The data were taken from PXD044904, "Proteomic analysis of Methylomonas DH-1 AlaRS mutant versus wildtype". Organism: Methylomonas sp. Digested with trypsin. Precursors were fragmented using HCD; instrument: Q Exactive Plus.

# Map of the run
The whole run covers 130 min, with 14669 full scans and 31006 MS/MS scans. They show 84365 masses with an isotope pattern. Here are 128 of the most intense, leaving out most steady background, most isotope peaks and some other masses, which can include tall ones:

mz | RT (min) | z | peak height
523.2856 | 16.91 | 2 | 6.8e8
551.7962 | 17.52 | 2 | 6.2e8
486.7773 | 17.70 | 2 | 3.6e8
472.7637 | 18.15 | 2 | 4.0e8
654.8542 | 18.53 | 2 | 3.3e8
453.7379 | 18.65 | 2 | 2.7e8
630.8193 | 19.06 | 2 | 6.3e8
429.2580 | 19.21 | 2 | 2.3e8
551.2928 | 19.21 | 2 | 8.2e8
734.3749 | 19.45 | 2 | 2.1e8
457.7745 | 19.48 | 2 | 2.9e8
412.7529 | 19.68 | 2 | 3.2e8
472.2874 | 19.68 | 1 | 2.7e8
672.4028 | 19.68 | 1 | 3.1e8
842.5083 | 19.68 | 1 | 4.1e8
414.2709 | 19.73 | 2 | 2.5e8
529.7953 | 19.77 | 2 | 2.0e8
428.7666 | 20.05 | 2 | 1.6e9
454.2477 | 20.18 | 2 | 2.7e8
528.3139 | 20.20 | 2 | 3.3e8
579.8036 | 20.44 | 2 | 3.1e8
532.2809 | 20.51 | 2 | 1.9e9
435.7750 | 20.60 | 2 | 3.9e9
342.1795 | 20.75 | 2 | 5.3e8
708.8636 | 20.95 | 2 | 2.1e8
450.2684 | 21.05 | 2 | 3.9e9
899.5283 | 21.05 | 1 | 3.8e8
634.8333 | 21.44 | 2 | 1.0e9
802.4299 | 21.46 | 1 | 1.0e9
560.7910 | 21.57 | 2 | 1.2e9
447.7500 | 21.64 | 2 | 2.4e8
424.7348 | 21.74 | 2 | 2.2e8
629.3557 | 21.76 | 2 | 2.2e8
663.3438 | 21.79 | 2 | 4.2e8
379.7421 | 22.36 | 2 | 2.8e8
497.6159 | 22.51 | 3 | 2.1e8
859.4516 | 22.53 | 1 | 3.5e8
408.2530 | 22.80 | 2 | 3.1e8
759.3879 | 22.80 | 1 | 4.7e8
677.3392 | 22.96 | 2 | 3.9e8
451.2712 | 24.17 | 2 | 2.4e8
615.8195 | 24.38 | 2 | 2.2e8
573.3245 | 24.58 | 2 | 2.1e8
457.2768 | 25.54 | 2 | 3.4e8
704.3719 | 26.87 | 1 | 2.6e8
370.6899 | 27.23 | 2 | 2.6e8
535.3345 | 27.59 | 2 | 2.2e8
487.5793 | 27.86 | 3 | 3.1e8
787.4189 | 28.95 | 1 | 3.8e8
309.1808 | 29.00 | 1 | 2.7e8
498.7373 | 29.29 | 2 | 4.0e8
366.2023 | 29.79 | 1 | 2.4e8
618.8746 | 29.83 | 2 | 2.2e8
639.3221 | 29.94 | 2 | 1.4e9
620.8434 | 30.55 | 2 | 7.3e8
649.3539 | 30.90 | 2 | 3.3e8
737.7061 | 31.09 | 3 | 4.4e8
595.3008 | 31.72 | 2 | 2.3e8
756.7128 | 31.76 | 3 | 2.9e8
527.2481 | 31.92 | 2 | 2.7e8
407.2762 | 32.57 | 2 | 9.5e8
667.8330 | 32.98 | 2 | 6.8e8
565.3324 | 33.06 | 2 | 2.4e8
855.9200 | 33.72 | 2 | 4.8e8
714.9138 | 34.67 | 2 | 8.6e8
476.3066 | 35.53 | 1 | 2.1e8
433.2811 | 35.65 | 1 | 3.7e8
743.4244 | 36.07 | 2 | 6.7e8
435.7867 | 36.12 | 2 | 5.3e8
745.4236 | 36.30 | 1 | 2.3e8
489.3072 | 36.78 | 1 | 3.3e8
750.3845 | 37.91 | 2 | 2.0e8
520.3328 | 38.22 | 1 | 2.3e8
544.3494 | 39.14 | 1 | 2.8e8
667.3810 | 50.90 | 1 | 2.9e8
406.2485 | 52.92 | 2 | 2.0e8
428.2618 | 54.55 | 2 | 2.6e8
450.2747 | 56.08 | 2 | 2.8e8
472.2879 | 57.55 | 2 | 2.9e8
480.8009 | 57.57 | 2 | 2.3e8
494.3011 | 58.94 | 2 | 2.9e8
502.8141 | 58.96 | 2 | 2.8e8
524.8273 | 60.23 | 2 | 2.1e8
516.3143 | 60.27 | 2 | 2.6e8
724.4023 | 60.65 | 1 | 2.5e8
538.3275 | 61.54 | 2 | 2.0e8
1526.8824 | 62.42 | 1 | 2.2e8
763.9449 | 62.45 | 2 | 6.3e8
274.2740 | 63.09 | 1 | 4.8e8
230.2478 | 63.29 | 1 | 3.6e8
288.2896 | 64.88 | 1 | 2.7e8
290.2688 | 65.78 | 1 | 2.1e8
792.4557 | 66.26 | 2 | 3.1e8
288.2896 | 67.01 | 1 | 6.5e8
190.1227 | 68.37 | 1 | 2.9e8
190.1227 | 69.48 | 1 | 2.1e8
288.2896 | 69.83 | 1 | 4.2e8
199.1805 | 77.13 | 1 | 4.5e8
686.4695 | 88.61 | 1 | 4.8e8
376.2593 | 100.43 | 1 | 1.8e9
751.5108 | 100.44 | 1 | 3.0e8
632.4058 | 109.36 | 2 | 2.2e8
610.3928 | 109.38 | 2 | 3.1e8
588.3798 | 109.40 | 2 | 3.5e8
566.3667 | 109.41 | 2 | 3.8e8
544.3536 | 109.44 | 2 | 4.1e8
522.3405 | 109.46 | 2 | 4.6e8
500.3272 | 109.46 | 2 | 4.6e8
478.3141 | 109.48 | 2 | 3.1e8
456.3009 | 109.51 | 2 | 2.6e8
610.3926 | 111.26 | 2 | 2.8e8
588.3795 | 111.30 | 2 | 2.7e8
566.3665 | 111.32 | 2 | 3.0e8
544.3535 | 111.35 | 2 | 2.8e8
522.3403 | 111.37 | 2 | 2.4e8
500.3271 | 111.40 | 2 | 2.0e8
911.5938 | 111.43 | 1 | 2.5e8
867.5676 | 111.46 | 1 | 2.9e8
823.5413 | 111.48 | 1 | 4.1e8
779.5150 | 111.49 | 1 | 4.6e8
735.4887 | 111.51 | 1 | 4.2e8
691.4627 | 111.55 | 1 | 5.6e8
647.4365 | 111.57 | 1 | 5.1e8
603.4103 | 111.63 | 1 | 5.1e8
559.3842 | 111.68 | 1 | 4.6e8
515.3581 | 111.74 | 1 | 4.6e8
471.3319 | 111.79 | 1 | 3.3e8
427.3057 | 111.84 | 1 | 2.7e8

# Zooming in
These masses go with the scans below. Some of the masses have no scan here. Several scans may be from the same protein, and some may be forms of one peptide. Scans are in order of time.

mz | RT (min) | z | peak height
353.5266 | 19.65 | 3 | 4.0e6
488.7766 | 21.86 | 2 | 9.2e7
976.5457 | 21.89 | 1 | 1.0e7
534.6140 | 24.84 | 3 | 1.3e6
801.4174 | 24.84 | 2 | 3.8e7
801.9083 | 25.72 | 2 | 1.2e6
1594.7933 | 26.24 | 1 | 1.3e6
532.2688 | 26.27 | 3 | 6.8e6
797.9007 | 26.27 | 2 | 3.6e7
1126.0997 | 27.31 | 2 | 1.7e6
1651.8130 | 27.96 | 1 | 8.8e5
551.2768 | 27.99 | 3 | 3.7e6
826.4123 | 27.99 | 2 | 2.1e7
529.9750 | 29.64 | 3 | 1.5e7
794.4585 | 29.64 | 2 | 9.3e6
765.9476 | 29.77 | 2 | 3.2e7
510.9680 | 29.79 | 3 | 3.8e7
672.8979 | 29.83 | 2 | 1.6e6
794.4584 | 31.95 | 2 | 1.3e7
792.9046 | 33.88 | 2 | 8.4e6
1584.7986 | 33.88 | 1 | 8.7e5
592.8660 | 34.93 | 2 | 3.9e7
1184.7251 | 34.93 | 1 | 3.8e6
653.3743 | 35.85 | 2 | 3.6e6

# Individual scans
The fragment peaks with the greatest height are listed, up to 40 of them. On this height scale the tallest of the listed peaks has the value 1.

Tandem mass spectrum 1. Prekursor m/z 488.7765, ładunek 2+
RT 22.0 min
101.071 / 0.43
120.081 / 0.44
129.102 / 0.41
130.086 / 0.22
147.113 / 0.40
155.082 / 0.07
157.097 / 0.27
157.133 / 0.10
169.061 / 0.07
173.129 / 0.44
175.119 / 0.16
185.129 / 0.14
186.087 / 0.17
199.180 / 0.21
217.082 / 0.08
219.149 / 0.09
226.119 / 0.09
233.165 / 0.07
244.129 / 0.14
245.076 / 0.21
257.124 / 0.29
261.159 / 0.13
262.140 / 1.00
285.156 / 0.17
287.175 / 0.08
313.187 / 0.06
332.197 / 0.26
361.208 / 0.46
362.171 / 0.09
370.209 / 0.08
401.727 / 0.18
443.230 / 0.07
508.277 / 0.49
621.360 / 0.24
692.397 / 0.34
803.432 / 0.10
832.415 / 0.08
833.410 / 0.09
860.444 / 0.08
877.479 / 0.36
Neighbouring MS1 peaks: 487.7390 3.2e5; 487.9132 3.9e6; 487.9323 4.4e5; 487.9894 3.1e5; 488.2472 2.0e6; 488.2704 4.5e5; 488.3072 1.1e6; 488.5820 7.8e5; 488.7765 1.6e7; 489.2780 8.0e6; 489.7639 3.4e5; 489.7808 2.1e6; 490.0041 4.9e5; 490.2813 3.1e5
Annotated peaks:
147.11	y1
262.14	y2
361.21	y3
508.28	y4
621.36	y5
692.40	y6
877.48	y8
157.10	b2
285.16	b3
130.09	y1-17
244.13	y2-18
803.43	y7-17
401.73	y7-18(2+)
860.44	y8-17
129.10	a2
157.13	AL-28 internal
185.13	AL internal
186.09	GQ internal
233.17	LF-28 internal
257.12	GQA internal
261.16	LF internal
313.19	QAL internal
332.20	ALF internal
362.17	FVD internal
370.21	GQAL internal
101.07	Imm-Q
120.08	Imm-F
Candidates, best first:
1. VGQALFVDK | 99%

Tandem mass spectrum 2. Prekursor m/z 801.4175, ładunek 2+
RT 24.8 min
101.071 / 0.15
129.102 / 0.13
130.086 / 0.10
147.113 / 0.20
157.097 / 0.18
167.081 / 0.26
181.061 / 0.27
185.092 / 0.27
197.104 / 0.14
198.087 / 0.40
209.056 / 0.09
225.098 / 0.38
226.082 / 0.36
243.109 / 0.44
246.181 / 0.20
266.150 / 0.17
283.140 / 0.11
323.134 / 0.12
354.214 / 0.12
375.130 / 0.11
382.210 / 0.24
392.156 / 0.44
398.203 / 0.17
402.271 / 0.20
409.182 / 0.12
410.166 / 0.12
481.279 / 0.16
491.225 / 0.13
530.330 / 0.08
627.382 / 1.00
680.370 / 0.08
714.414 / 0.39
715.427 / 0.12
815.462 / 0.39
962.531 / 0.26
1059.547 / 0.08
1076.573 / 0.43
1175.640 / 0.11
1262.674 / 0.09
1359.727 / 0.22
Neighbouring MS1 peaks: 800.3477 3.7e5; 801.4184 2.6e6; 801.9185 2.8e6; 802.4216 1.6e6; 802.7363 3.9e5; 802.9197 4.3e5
Annotated peaks:
147.11	y1
246.18	y2
402.27	y4
530.33	y6
627.38	y7
714.41	y8
815.46	y9
962.53	y10
1076.57	y11
1175.64	y12
1262.67	y13
1359.73	y14
680.37	y14(2+)
243.11	b2
129.10	y1-18
130.09	y1-17
1059.55	y11-17
225.10	b2-18
226.08	b2-17
323.13	b3-17
409.18	b4-18
410.17	b4-17
101.07	a1
157.10	GV internal
167.08	PS-18 internal
185.09	PS internal
283.14	PGAG internal
382.21	PGAGV internal
398.20	NPSV internal
481.28	PGAGVV internal
Candidates, best first:
1. QNPSVNFTSPGAGVVK | 99%

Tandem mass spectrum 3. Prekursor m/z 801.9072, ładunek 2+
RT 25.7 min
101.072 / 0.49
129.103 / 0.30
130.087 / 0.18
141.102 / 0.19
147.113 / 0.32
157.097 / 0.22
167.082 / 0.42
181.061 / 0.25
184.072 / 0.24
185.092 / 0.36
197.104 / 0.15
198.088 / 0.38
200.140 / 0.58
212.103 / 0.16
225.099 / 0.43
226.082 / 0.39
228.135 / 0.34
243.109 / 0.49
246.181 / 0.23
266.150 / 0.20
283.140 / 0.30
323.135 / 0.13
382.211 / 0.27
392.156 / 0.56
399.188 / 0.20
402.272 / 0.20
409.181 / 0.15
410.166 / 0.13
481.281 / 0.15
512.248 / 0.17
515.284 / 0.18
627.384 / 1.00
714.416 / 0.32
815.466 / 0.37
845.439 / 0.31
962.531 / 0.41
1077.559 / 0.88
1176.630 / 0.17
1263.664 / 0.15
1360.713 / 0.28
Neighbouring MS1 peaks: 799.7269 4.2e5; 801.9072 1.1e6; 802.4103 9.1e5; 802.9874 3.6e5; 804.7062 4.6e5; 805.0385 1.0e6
Compared with scan 2, this peptide measures about 0.98 Da heavier. Shared peaks include scan 2's b2, y1, y2, y4, y7, y8, y9 and y10. Shifted by that mass: scan 2's y11 to 1077.56, y12 to 1176.63, y13 to 1263.66, y14 to 1360.71.
Annotated peaks:
147.11	y1
246.18	y2
402.27	y4
627.38	y7
714.42	y8
815.47	y9
962.53	y10
1077.56	y11
1176.63	y12
1263.66	y13
1360.71	y14
243.11	b2
129.10	y1-18
130.09	y1-17
225.10	b2-18
226.08	b2-17
323.14	b3-17
409.18	b4-18
410.17	b4-17
101.07	a1
157.10	GV internal
167.08	PS-18 internal
185.09	PS internal
212.10	NP internal
228.14	AGV internal
283.14	PGAG internal
382.21	PGAGV internal
399.19	PSVN[+0.9840] internal
481.28	PGAGVV internal
Candidates, best first:
1. QNPSVN[+0.9840]FTSPGAGVVK | 99%

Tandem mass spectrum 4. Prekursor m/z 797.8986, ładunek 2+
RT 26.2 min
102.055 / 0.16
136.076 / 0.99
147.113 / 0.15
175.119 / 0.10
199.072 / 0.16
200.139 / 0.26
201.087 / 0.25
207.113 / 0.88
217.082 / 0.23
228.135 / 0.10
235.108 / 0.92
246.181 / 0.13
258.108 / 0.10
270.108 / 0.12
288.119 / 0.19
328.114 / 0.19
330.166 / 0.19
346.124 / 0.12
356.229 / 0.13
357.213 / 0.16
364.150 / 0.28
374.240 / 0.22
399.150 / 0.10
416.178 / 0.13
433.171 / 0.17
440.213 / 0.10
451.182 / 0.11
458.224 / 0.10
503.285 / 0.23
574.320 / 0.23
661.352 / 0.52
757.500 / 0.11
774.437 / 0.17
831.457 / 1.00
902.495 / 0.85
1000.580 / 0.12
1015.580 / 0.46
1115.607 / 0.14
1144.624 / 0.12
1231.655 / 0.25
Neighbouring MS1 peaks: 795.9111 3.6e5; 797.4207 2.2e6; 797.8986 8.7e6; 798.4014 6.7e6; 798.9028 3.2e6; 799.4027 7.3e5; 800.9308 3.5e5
Annotated peaks:
147.11	y1
246.18	y2
374.24	y3
503.29	y4
574.32	y5
661.35	y6
774.44	y7
831.46	y8
902.50	y9
1015.58	y10
1144.62	y11
1231.66	y12
235.11	b2
364.15	b3
451.18	b4
356.23	y3-18
357.21	y3-17
433.17	b4-18
207.11	a2
199.07	ES-18 internal
200.14	QV-28 internal
201.09	AE internal
217.08	ES internal
228.14	QV internal
258.11	EQ internal
270.11	AES-18 internal
288.12	AES internal
328.11	ESE-18 internal
330.17	SEL internal
346.12	ESE internal
416.18	SAEQ internal
102.06	Imm-E
136.08	Imm-Y
Candidates, best first:
1. YAESELAGLSAEQVK | 99%

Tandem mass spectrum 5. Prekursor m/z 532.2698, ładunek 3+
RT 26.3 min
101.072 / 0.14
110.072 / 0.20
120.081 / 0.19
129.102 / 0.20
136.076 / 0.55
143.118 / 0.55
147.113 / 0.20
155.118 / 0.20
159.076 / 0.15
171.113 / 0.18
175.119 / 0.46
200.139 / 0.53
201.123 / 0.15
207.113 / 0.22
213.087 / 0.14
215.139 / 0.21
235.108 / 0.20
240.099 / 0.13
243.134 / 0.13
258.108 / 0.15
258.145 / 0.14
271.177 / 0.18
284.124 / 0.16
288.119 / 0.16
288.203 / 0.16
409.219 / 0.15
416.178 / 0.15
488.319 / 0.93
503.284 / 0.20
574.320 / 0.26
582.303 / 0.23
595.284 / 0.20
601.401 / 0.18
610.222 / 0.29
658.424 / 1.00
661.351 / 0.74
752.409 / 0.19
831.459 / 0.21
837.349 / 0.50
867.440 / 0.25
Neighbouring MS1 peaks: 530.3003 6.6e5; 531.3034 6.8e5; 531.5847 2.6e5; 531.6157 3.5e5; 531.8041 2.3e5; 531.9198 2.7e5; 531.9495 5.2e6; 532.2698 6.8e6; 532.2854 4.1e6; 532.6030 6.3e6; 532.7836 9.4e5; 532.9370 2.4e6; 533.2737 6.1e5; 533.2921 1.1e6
Same neutral mass as scan 4, in a different charge state and at about the same time. Shared peaks include scan 4's b2, y1, y4, y5, y6 and y8.
Annotated peaks:
147.11	y1
503.28	y4
574.32	y5
661.35	y6
831.46	y8
235.11	b2
129.10	y1-18
207.11	a2
258.15	GLS internal
288.12	AES internal
416.18	SAEQ internal
101.07	Imm-Q
136.08	Imm-Y
Candidates, best first:
1. YAESELAGLSAEQVK | 90%

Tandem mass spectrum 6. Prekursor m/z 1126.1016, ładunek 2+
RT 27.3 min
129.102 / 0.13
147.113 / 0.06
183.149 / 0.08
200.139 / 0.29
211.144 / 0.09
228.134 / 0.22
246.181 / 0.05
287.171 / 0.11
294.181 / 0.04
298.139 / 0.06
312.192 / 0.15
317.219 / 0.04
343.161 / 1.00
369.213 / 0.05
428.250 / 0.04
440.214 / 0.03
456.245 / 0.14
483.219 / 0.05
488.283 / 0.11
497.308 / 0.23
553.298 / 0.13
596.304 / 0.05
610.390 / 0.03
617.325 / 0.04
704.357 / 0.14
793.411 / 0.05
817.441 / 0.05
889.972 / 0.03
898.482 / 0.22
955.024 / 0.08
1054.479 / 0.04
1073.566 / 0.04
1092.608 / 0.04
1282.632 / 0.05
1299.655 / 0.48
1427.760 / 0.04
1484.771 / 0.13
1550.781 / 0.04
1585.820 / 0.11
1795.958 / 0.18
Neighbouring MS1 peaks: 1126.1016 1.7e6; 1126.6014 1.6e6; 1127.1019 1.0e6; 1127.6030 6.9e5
Annotated peaks:
147.11	y1
246.18	y2
317.22	y3
488.28	y5
617.33	y6
704.36	y7
817.44	y8
1073.57	y10
1299.66	y12
1427.76	y13
1484.77	y14
1585.82	y15
793.41	y15(2+)
1795.96	y17
898.48	y17(2+)
955.02	y18(2+)
228.13	b2
343.16	b3
456.25	b4
553.30	b5
129.10	y1-18
1282.63	y12-17
889.97	y17-17(2+)
200.14	a2
428.25	a4
183.15	LP-28 internal
211.14	LP internal
287.17	TGK internal
294.18	PIT-18 internal
312.19	PIT internal
369.21	PITG internal
483.22	PEQQ internal
497.31	PITGK internal
596.30	PEQQI internal
Candidates, best first:
1. [+57.0215]-GLDLPITGKPEQQISEGNAVK | 75%

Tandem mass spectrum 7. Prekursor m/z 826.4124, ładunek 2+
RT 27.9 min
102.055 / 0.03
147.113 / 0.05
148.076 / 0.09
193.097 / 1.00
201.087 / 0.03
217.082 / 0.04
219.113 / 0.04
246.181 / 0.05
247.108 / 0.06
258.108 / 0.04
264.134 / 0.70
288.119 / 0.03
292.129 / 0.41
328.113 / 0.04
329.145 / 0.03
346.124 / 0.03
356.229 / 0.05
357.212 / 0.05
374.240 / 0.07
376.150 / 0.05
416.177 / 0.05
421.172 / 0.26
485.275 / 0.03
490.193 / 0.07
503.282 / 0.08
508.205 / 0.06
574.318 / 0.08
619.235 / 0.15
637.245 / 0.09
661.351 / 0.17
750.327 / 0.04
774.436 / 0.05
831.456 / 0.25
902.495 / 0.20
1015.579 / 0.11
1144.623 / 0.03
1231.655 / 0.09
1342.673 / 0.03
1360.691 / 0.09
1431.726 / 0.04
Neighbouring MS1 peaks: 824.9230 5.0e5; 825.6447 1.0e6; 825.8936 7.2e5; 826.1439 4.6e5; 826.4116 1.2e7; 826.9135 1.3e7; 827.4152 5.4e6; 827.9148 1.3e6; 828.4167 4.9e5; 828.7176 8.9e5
Compared with scan 5, this peptide measures about 57.02 Da heavier. The peaks in common include scan 5's y1, y4, y5, y6 and y8. Shifted by that mass: scan 5's b2 to 292.13.
Annotated peaks:
147.11	y1
246.18	y2
374.24	y3
503.28	y4
574.32	y5
661.35	y6
774.44	y7
831.46	y8
902.50	y9
1015.58	y10
1144.62	y11
1231.66	y12
1360.69	y13
1431.73	y14
292.13	b2
421.17	b3
508.21	b4
637.25	b5
750.33	b6
356.23	y3-18
357.21	y3-17
485.28	y4-18
1342.67	y13-18
490.19	b4-18
619.24	b5-18
193.10	a1
264.13	a2
201.09	AE internal
217.08	ES internal
258.11	EQ internal
288.12	AES internal
328.11	ESE-18 internal
329.15	AEQ internal
346.12	ESE internal
416.18	SAEQ internal
102.06	Imm-E
Candidates, best first:
1. [+57.0215]-YAESELAGLSAEQVK | 85%

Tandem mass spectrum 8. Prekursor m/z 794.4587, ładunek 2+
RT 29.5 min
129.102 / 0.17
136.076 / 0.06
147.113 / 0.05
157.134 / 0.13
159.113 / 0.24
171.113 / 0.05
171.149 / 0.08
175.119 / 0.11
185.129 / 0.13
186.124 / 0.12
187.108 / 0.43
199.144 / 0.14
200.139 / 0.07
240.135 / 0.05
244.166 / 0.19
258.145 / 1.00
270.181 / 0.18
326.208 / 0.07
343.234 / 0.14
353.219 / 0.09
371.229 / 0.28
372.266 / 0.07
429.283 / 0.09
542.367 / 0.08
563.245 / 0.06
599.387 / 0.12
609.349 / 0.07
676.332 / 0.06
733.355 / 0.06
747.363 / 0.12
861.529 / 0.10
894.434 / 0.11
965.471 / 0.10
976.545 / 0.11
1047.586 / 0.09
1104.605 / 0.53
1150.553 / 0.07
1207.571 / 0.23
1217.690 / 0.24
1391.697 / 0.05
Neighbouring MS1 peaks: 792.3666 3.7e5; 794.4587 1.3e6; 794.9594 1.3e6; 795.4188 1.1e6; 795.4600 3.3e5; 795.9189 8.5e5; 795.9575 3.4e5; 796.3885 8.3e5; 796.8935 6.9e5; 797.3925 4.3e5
Annotated peaks:
147.11	y1
244.17	y2
429.28	y3
542.37	y4
599.39	y5
976.55	y8
1047.59	y9
1104.61	y10
1217.69	y11
609.35	y11(2+)
187.11	b2
258.15	b3
371.23	b4
129.10	y1-18
240.14	b3-18
353.22	b4-18
159.11	a2
343.23	a4
157.13	AL-28 internal
171.11	VA internal
185.13	AL internal
270.18	VGL internal
136.08	Imm-Y
Candidates, best first:
1. SVALLGADYVGLK[+57.0215]PK | 75%

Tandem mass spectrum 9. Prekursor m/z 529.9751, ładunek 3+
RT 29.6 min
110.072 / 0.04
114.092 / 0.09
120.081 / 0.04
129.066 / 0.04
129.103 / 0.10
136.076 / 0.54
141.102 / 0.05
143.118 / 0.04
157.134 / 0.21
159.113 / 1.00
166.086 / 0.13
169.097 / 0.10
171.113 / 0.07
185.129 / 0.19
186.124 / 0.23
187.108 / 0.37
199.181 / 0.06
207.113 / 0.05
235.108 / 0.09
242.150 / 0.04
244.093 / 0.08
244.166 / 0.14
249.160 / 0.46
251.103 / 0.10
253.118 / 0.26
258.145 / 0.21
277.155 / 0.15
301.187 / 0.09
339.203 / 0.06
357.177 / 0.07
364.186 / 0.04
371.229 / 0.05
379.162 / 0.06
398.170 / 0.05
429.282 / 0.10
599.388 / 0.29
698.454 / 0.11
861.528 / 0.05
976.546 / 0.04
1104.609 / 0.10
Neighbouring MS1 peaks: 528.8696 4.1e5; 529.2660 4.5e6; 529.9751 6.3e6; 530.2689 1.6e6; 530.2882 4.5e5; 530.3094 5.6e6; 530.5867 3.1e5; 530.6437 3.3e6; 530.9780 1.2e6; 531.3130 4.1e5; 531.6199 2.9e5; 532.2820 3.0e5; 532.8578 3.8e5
Annotated peaks:
244.17	y2
429.28	y3
599.39	y5
698.45	y6
976.55	y8
1104.61	y10
187.11	b2
258.15	b3
371.23	b4
129.10	y1-18
169.10	b2-18
159.11	a2
129.07	GA internal
143.12	VA-28 internal
157.13	AL-28 internal
171.11	VA internal
185.13	AL internal
242.15	LGA internal
244.09	GAD internal
357.18	LGAD internal
136.08	Imm-Y
Candidates, best first:
1. SVALLGADYVGLK[+57.0215]PK | 70%

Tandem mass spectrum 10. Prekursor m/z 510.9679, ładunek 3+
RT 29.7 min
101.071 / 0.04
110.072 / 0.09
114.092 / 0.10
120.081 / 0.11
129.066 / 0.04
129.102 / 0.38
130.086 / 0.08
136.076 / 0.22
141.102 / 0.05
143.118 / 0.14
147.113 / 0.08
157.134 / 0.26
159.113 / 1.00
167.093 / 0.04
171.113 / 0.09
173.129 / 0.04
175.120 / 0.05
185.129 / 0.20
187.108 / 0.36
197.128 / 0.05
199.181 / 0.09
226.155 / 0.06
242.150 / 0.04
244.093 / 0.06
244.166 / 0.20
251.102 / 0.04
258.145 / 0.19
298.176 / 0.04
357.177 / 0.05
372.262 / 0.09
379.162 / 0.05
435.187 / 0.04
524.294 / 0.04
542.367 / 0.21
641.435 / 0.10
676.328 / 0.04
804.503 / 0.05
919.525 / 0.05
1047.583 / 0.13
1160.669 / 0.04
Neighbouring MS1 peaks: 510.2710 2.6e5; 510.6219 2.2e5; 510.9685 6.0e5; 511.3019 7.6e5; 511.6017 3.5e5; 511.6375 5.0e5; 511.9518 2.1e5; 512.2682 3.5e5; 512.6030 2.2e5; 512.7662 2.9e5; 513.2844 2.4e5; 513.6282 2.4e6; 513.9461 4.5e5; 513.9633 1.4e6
Annotated peaks:
147.11	y1
244.17	y2
372.26	y3
542.37	y5
641.44	y6
804.50	y7
919.53	y8
1047.58	y10
524.29	y10(2+)
1160.67	y11
187.11	b2
258.15	b3
129.10	y1-18
130.09	y1-17
226.16	y2-18
159.11	a2
101.07	GA-28 internal
129.07	GA internal
143.12	VA-28 internal
157.13	AL-28 internal
171.11	VA internal
185.13	AL internal
242.15	LGA internal
244.09	GAD internal
357.18	LGAD internal
435.19	DYVG internal
136.08	Imm-Y
Candidates, best first:
1. SVALLGADYVGLKPK | 99%

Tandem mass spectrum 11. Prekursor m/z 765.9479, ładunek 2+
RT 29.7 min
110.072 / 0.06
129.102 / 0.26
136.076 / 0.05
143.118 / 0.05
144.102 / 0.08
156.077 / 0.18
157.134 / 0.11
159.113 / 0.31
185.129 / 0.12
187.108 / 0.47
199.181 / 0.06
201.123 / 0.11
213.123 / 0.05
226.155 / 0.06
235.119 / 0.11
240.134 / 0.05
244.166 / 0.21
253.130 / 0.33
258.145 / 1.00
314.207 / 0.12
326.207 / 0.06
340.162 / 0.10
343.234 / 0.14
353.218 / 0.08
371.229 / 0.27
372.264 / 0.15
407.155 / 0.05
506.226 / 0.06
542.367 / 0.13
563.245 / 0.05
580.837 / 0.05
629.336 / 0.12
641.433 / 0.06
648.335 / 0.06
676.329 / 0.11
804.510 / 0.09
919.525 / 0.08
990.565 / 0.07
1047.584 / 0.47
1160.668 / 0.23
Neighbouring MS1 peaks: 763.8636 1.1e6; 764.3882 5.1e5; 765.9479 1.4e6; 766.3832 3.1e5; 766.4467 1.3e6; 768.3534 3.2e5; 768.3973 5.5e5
The same neutral mass as scan 10, in a different charge state and at about the same time. The peaks in common include that scan's b3, y2, y3, y5, y6, y8, y10 and y11.
Annotated peaks:
244.17	y2
372.26	y3
542.37	y5
641.43	y6
919.53	y8
990.57	y9
1047.58	y10
1160.67	y11
580.84	y11(2+)
187.11	b2
258.15	b3
371.23	b4
129.10	y1-18
226.16	y2-18
240.13	b3-18
353.22	b4-18
159.11	a2
343.23	a4
157.13	AL-28 internal
185.13	AL internal
407.16	GADY internal
136.08	Imm-Y
Candidates, best first:
1. SVALLGADYVGLKPK | 99%

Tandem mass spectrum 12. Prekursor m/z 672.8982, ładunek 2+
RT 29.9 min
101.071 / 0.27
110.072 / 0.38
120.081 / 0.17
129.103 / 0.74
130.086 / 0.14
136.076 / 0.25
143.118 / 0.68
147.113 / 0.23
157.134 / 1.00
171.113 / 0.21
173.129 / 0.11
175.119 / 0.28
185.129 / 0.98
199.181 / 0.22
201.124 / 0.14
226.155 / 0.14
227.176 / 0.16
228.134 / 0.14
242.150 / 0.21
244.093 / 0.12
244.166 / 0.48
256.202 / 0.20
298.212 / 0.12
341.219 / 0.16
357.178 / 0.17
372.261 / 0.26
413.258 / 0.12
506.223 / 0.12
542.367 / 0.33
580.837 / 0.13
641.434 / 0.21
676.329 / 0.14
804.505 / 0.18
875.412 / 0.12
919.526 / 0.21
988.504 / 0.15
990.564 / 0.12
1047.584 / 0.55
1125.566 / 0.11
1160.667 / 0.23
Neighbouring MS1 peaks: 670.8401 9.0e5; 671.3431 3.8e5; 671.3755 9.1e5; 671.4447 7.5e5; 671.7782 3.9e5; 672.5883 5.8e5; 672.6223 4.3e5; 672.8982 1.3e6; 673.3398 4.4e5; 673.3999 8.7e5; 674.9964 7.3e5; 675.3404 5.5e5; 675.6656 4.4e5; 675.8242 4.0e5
Compared with scan 11, this peptide measures about 186.10 Da lighter. The peaks in common include scan 11's y3, y5, y6, y8, y9, y10, y11 and y11(2+). Shifted by that mass: that scan's b4 to 185.13 (b2 here).
Annotated peaks:
147.11	y1
244.17	y2
372.26	y3
542.37	y5
641.43	y6
804.51	y7
919.53	y8
990.56	y9
1047.58	y10
1160.67	y11
580.84	y11(2+)
185.13	b2
298.21	b3
129.10	y1-18
130.09	y1-17
226.16	y2-18
157.13	a2
143.12	LG-28 internal
171.11	LG internal
199.18	LL-28 internal
227.18	LL internal
242.15	LGA internal
244.09	GAD internal
357.18	LGAD internal
136.08	Imm-Y
Candidates, best first:
1. ALLGADYVGLKPK | 99%

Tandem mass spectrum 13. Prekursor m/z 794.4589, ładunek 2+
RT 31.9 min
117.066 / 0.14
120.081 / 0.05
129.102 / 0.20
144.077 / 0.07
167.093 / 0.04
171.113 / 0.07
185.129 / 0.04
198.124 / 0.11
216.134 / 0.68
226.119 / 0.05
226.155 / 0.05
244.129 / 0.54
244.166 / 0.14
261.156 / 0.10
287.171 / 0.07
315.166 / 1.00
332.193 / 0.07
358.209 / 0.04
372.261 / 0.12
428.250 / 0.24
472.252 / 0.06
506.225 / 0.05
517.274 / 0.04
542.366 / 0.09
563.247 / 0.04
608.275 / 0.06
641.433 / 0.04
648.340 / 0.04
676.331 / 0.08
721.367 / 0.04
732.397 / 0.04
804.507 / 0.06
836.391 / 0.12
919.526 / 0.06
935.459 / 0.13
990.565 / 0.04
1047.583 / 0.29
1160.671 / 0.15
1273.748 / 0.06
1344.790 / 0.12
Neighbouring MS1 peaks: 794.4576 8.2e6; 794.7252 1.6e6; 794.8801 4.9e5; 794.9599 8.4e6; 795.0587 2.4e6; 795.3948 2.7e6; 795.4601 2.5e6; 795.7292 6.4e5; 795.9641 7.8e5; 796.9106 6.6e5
Relative to scan 10, the neutral mass is about 57.02 Da heavier. Shared peaks include scan 10's y2, y3, y5, y6, y8, y10 and y11. Moved by the same mass: that scan's b2 to 244.13, b3 to 315.17.
Annotated peaks:
244.17	y2
372.26	y3
542.37	y5
641.43	y6
919.53	y8
990.57	y9
1047.58	y10
1160.67	y11
1273.75	y12
1344.79	y13
244.13	b2
315.17	b3
428.25	b4
129.10	y1-18
226.16	y2-18
226.12	b2-18
117.07	a1
216.13	a2
287.17	a3
171.11	VA internal
185.13	AL internal
Candidates, best first:
1. [+57.0215]-SVALLGADYVGLKPK | 70%

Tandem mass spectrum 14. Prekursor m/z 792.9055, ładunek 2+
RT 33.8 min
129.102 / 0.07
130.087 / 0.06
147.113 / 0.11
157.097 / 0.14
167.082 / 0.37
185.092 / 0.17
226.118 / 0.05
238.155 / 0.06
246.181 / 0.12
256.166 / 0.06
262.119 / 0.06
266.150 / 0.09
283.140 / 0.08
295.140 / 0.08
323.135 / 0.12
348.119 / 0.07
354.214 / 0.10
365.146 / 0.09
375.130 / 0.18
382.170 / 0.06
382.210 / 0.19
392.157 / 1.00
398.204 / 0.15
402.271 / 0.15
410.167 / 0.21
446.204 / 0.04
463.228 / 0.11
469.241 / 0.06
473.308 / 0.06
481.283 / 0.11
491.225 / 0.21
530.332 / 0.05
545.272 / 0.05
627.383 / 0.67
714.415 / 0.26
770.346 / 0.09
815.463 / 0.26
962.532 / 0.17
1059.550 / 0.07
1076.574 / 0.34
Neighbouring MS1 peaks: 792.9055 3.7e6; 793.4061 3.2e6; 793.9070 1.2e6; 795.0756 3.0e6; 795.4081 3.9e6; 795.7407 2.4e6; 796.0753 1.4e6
Relative to scan 2, this peptide measures about 17.02 Da lighter. The peaks in common include that scan's y2, y4, y6, y7, y8, y9, y10 and y11.
Annotated peaks:
147.11	y1
246.18	y2
402.27	y4
473.31	y5
530.33	y6
627.38	y7
714.42	y8
815.46	y9
962.53	y10
1076.57	y11
323.14	b3
410.17	b4
770.35	b7
129.10	y1-18
130.09	y1-17
1059.55	y11-17
392.16	b4-18
491.23	b5-18
295.14	a3
382.17	a4
157.10	GV internal
167.08	PS-18 internal
185.09	PS internal
226.12	PGA internal
256.17	GVV internal
262.12	NF internal
283.14	PGAG internal
382.21	PGAGV internal
398.20	NPSV internal
545.27	PSVNF internal
Candidates, best first:
1. [-17.0265]-QNPSVNFTSPGAGVVK | 99%

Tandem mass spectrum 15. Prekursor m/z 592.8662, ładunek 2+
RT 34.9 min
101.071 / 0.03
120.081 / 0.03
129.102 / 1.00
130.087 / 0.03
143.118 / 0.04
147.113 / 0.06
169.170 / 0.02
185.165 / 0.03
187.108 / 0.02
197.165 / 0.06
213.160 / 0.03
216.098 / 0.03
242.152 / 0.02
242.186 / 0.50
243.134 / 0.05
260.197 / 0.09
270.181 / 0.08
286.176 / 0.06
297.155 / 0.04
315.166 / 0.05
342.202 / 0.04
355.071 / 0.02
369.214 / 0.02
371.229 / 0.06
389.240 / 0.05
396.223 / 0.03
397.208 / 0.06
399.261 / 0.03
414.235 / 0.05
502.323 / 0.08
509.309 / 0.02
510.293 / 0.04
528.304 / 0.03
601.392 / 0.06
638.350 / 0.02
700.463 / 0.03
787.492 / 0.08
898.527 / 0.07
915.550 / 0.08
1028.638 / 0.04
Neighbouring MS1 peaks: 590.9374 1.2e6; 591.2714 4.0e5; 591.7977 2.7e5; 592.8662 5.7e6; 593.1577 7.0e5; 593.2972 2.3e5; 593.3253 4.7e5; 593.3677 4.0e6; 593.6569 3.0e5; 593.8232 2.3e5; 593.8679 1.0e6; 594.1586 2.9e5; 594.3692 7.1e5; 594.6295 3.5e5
Annotated peaks:
147.11	y1
260.20	y2
389.24	y3
502.32	y4
601.39	y5
700.46	y6
787.49	y7
915.55	y8
1028.64	y9
270.18	b2
130.09	y1-17
371.23	y3-18
898.53	y8-17
129.10	a1
242.19	a2
185.17	VI-28 internal
187.11	SV internal
213.16	VI internal
216.10	QS internal
242.15	LQ internal
243.13	IE internal
286.18	SVV internal
297.16	QSV-18 internal
315.17	QSV internal
342.20	VIE internal
399.26	SVVI internal
414.24	QSVV internal
101.07	Imm-Q
Candidates, best first:
1. [+57.0215]-VLQSVVIELK | 90%

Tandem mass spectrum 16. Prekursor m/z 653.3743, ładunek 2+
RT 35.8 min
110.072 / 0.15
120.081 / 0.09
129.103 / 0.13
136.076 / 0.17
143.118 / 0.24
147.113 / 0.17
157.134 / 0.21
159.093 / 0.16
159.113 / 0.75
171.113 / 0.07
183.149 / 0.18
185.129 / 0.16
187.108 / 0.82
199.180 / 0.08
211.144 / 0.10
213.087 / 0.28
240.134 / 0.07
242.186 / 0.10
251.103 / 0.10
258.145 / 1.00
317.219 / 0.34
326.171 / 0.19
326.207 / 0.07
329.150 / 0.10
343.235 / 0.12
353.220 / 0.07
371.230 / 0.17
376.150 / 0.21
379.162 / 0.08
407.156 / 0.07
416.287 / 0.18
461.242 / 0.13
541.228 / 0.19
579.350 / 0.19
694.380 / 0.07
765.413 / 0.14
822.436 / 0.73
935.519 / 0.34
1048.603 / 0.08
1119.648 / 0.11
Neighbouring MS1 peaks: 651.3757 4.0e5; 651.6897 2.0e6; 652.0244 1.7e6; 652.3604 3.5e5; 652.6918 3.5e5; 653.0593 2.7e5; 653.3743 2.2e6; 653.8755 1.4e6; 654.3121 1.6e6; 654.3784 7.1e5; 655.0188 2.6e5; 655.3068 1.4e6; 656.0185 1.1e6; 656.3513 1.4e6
Relative to scan 11, the neutral mass is about 225.15 Da lighter. Shared peaks include that scan's b2, b3 and b4. Shifted by that mass: that scan's y3 to 147.11 (y1 here), y5 to 317.22 (y3 here), y6 to 416.29 (y4 here), y8 to 694.38 (y6 here), y9 to 765.41 (y7 here).
Annotated peaks:
147.11	y1
317.22	y3
416.29	y4
579.35	y5
694.38	y6
765.41	y7
822.44	y8
935.52	y9
1048.60	y10
1119.65	y11
187.11	b2
258.15	b3
371.23	b4
129.10	y1-18
242.19	y2-18
240.13	b3-18
353.22	b4-18
159.11	a2
343.24	a4
143.12	VA-28 internal
157.13	AL-28 internal
171.11	VA internal
185.13	AL internal
407.16	GADY internal
136.08	Imm-Y
Candidates, best first:
1. SVALLGADYVGLK | 99%

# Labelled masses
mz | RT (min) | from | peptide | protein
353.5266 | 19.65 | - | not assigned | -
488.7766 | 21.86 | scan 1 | VGQALFVDK | nqrA
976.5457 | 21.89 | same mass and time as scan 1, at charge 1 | VGQALFVDK | nqrA
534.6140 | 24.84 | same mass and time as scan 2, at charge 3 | QNPSVNFTSPGAGVVK | nqrA
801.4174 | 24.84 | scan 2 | QNPSVNFTSPGAGVVK | nqrA
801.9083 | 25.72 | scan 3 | QNPSVN[+0.9840]FTSPGAGVVK | nqrA
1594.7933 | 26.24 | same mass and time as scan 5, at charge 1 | YAESELAGLSAEQVK | nqrA
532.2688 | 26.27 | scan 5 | YAESELAGLSAEQVK | nqrA
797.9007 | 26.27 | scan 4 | YAESELAGLSAEQVK | nqrA
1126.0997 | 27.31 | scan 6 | [+57.0215]-GLDLPITGKPEQQISEGNAVK (uncertain) | nqrA, if the peptide is right
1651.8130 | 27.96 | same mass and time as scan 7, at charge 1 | [+57.0215]-YAESELAGLSAEQVK | nqrA
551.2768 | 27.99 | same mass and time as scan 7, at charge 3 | [+57.0215]-YAESELAGLSAEQVK | nqrA
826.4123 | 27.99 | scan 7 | [+57.0215]-YAESELAGLSAEQVK | nqrA
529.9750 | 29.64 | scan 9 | SVALLGADYVGLK[+57.0215]PK (uncertain) | nqrA, if the peptide is right
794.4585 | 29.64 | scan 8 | SVALLGADYVGLK[+57.0215]PK (uncertain) | nqrA, if the peptide is right
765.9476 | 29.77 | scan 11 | SVALLGADYVGLKPK | nqrA
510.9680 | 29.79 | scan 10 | SVALLGADYVGLKPK | nqrA
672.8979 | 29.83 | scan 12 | ALLGADYVGLKPK | nqrA
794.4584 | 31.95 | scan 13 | [+57.0215]-SVALLGADYVGLKPK (uncertain) | nqrA, if the peptide is right
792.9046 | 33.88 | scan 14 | [-17.0265]-QNPSVNFTSPGAGVVK | nqrA
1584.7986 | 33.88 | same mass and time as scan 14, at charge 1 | [-17.0265]-QNPSVNFTSPGAGVVK | nqrA
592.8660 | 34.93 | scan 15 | [+57.0215]-VLQSVVIELK | nqrA
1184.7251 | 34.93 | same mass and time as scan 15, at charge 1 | [+57.0215]-VLQSVVIELK | nqrA
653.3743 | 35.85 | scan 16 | SVALLGADYVGLK | nqrA

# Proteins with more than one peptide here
- Scans 1, 2, 3, 4, 5, 7, 10, 11, 12, 14, 15 and 16: 7 peptides of Na(+)-translocating NADH-quinone reductase subunit A (nqrA, A0A177NBG3, Methylomonas koyamae). These scans cover residues 29-43, 54-78, 87-96 and 106-120 of its 447 residues. Scans 6, 8, 9 and 13 may belong here too.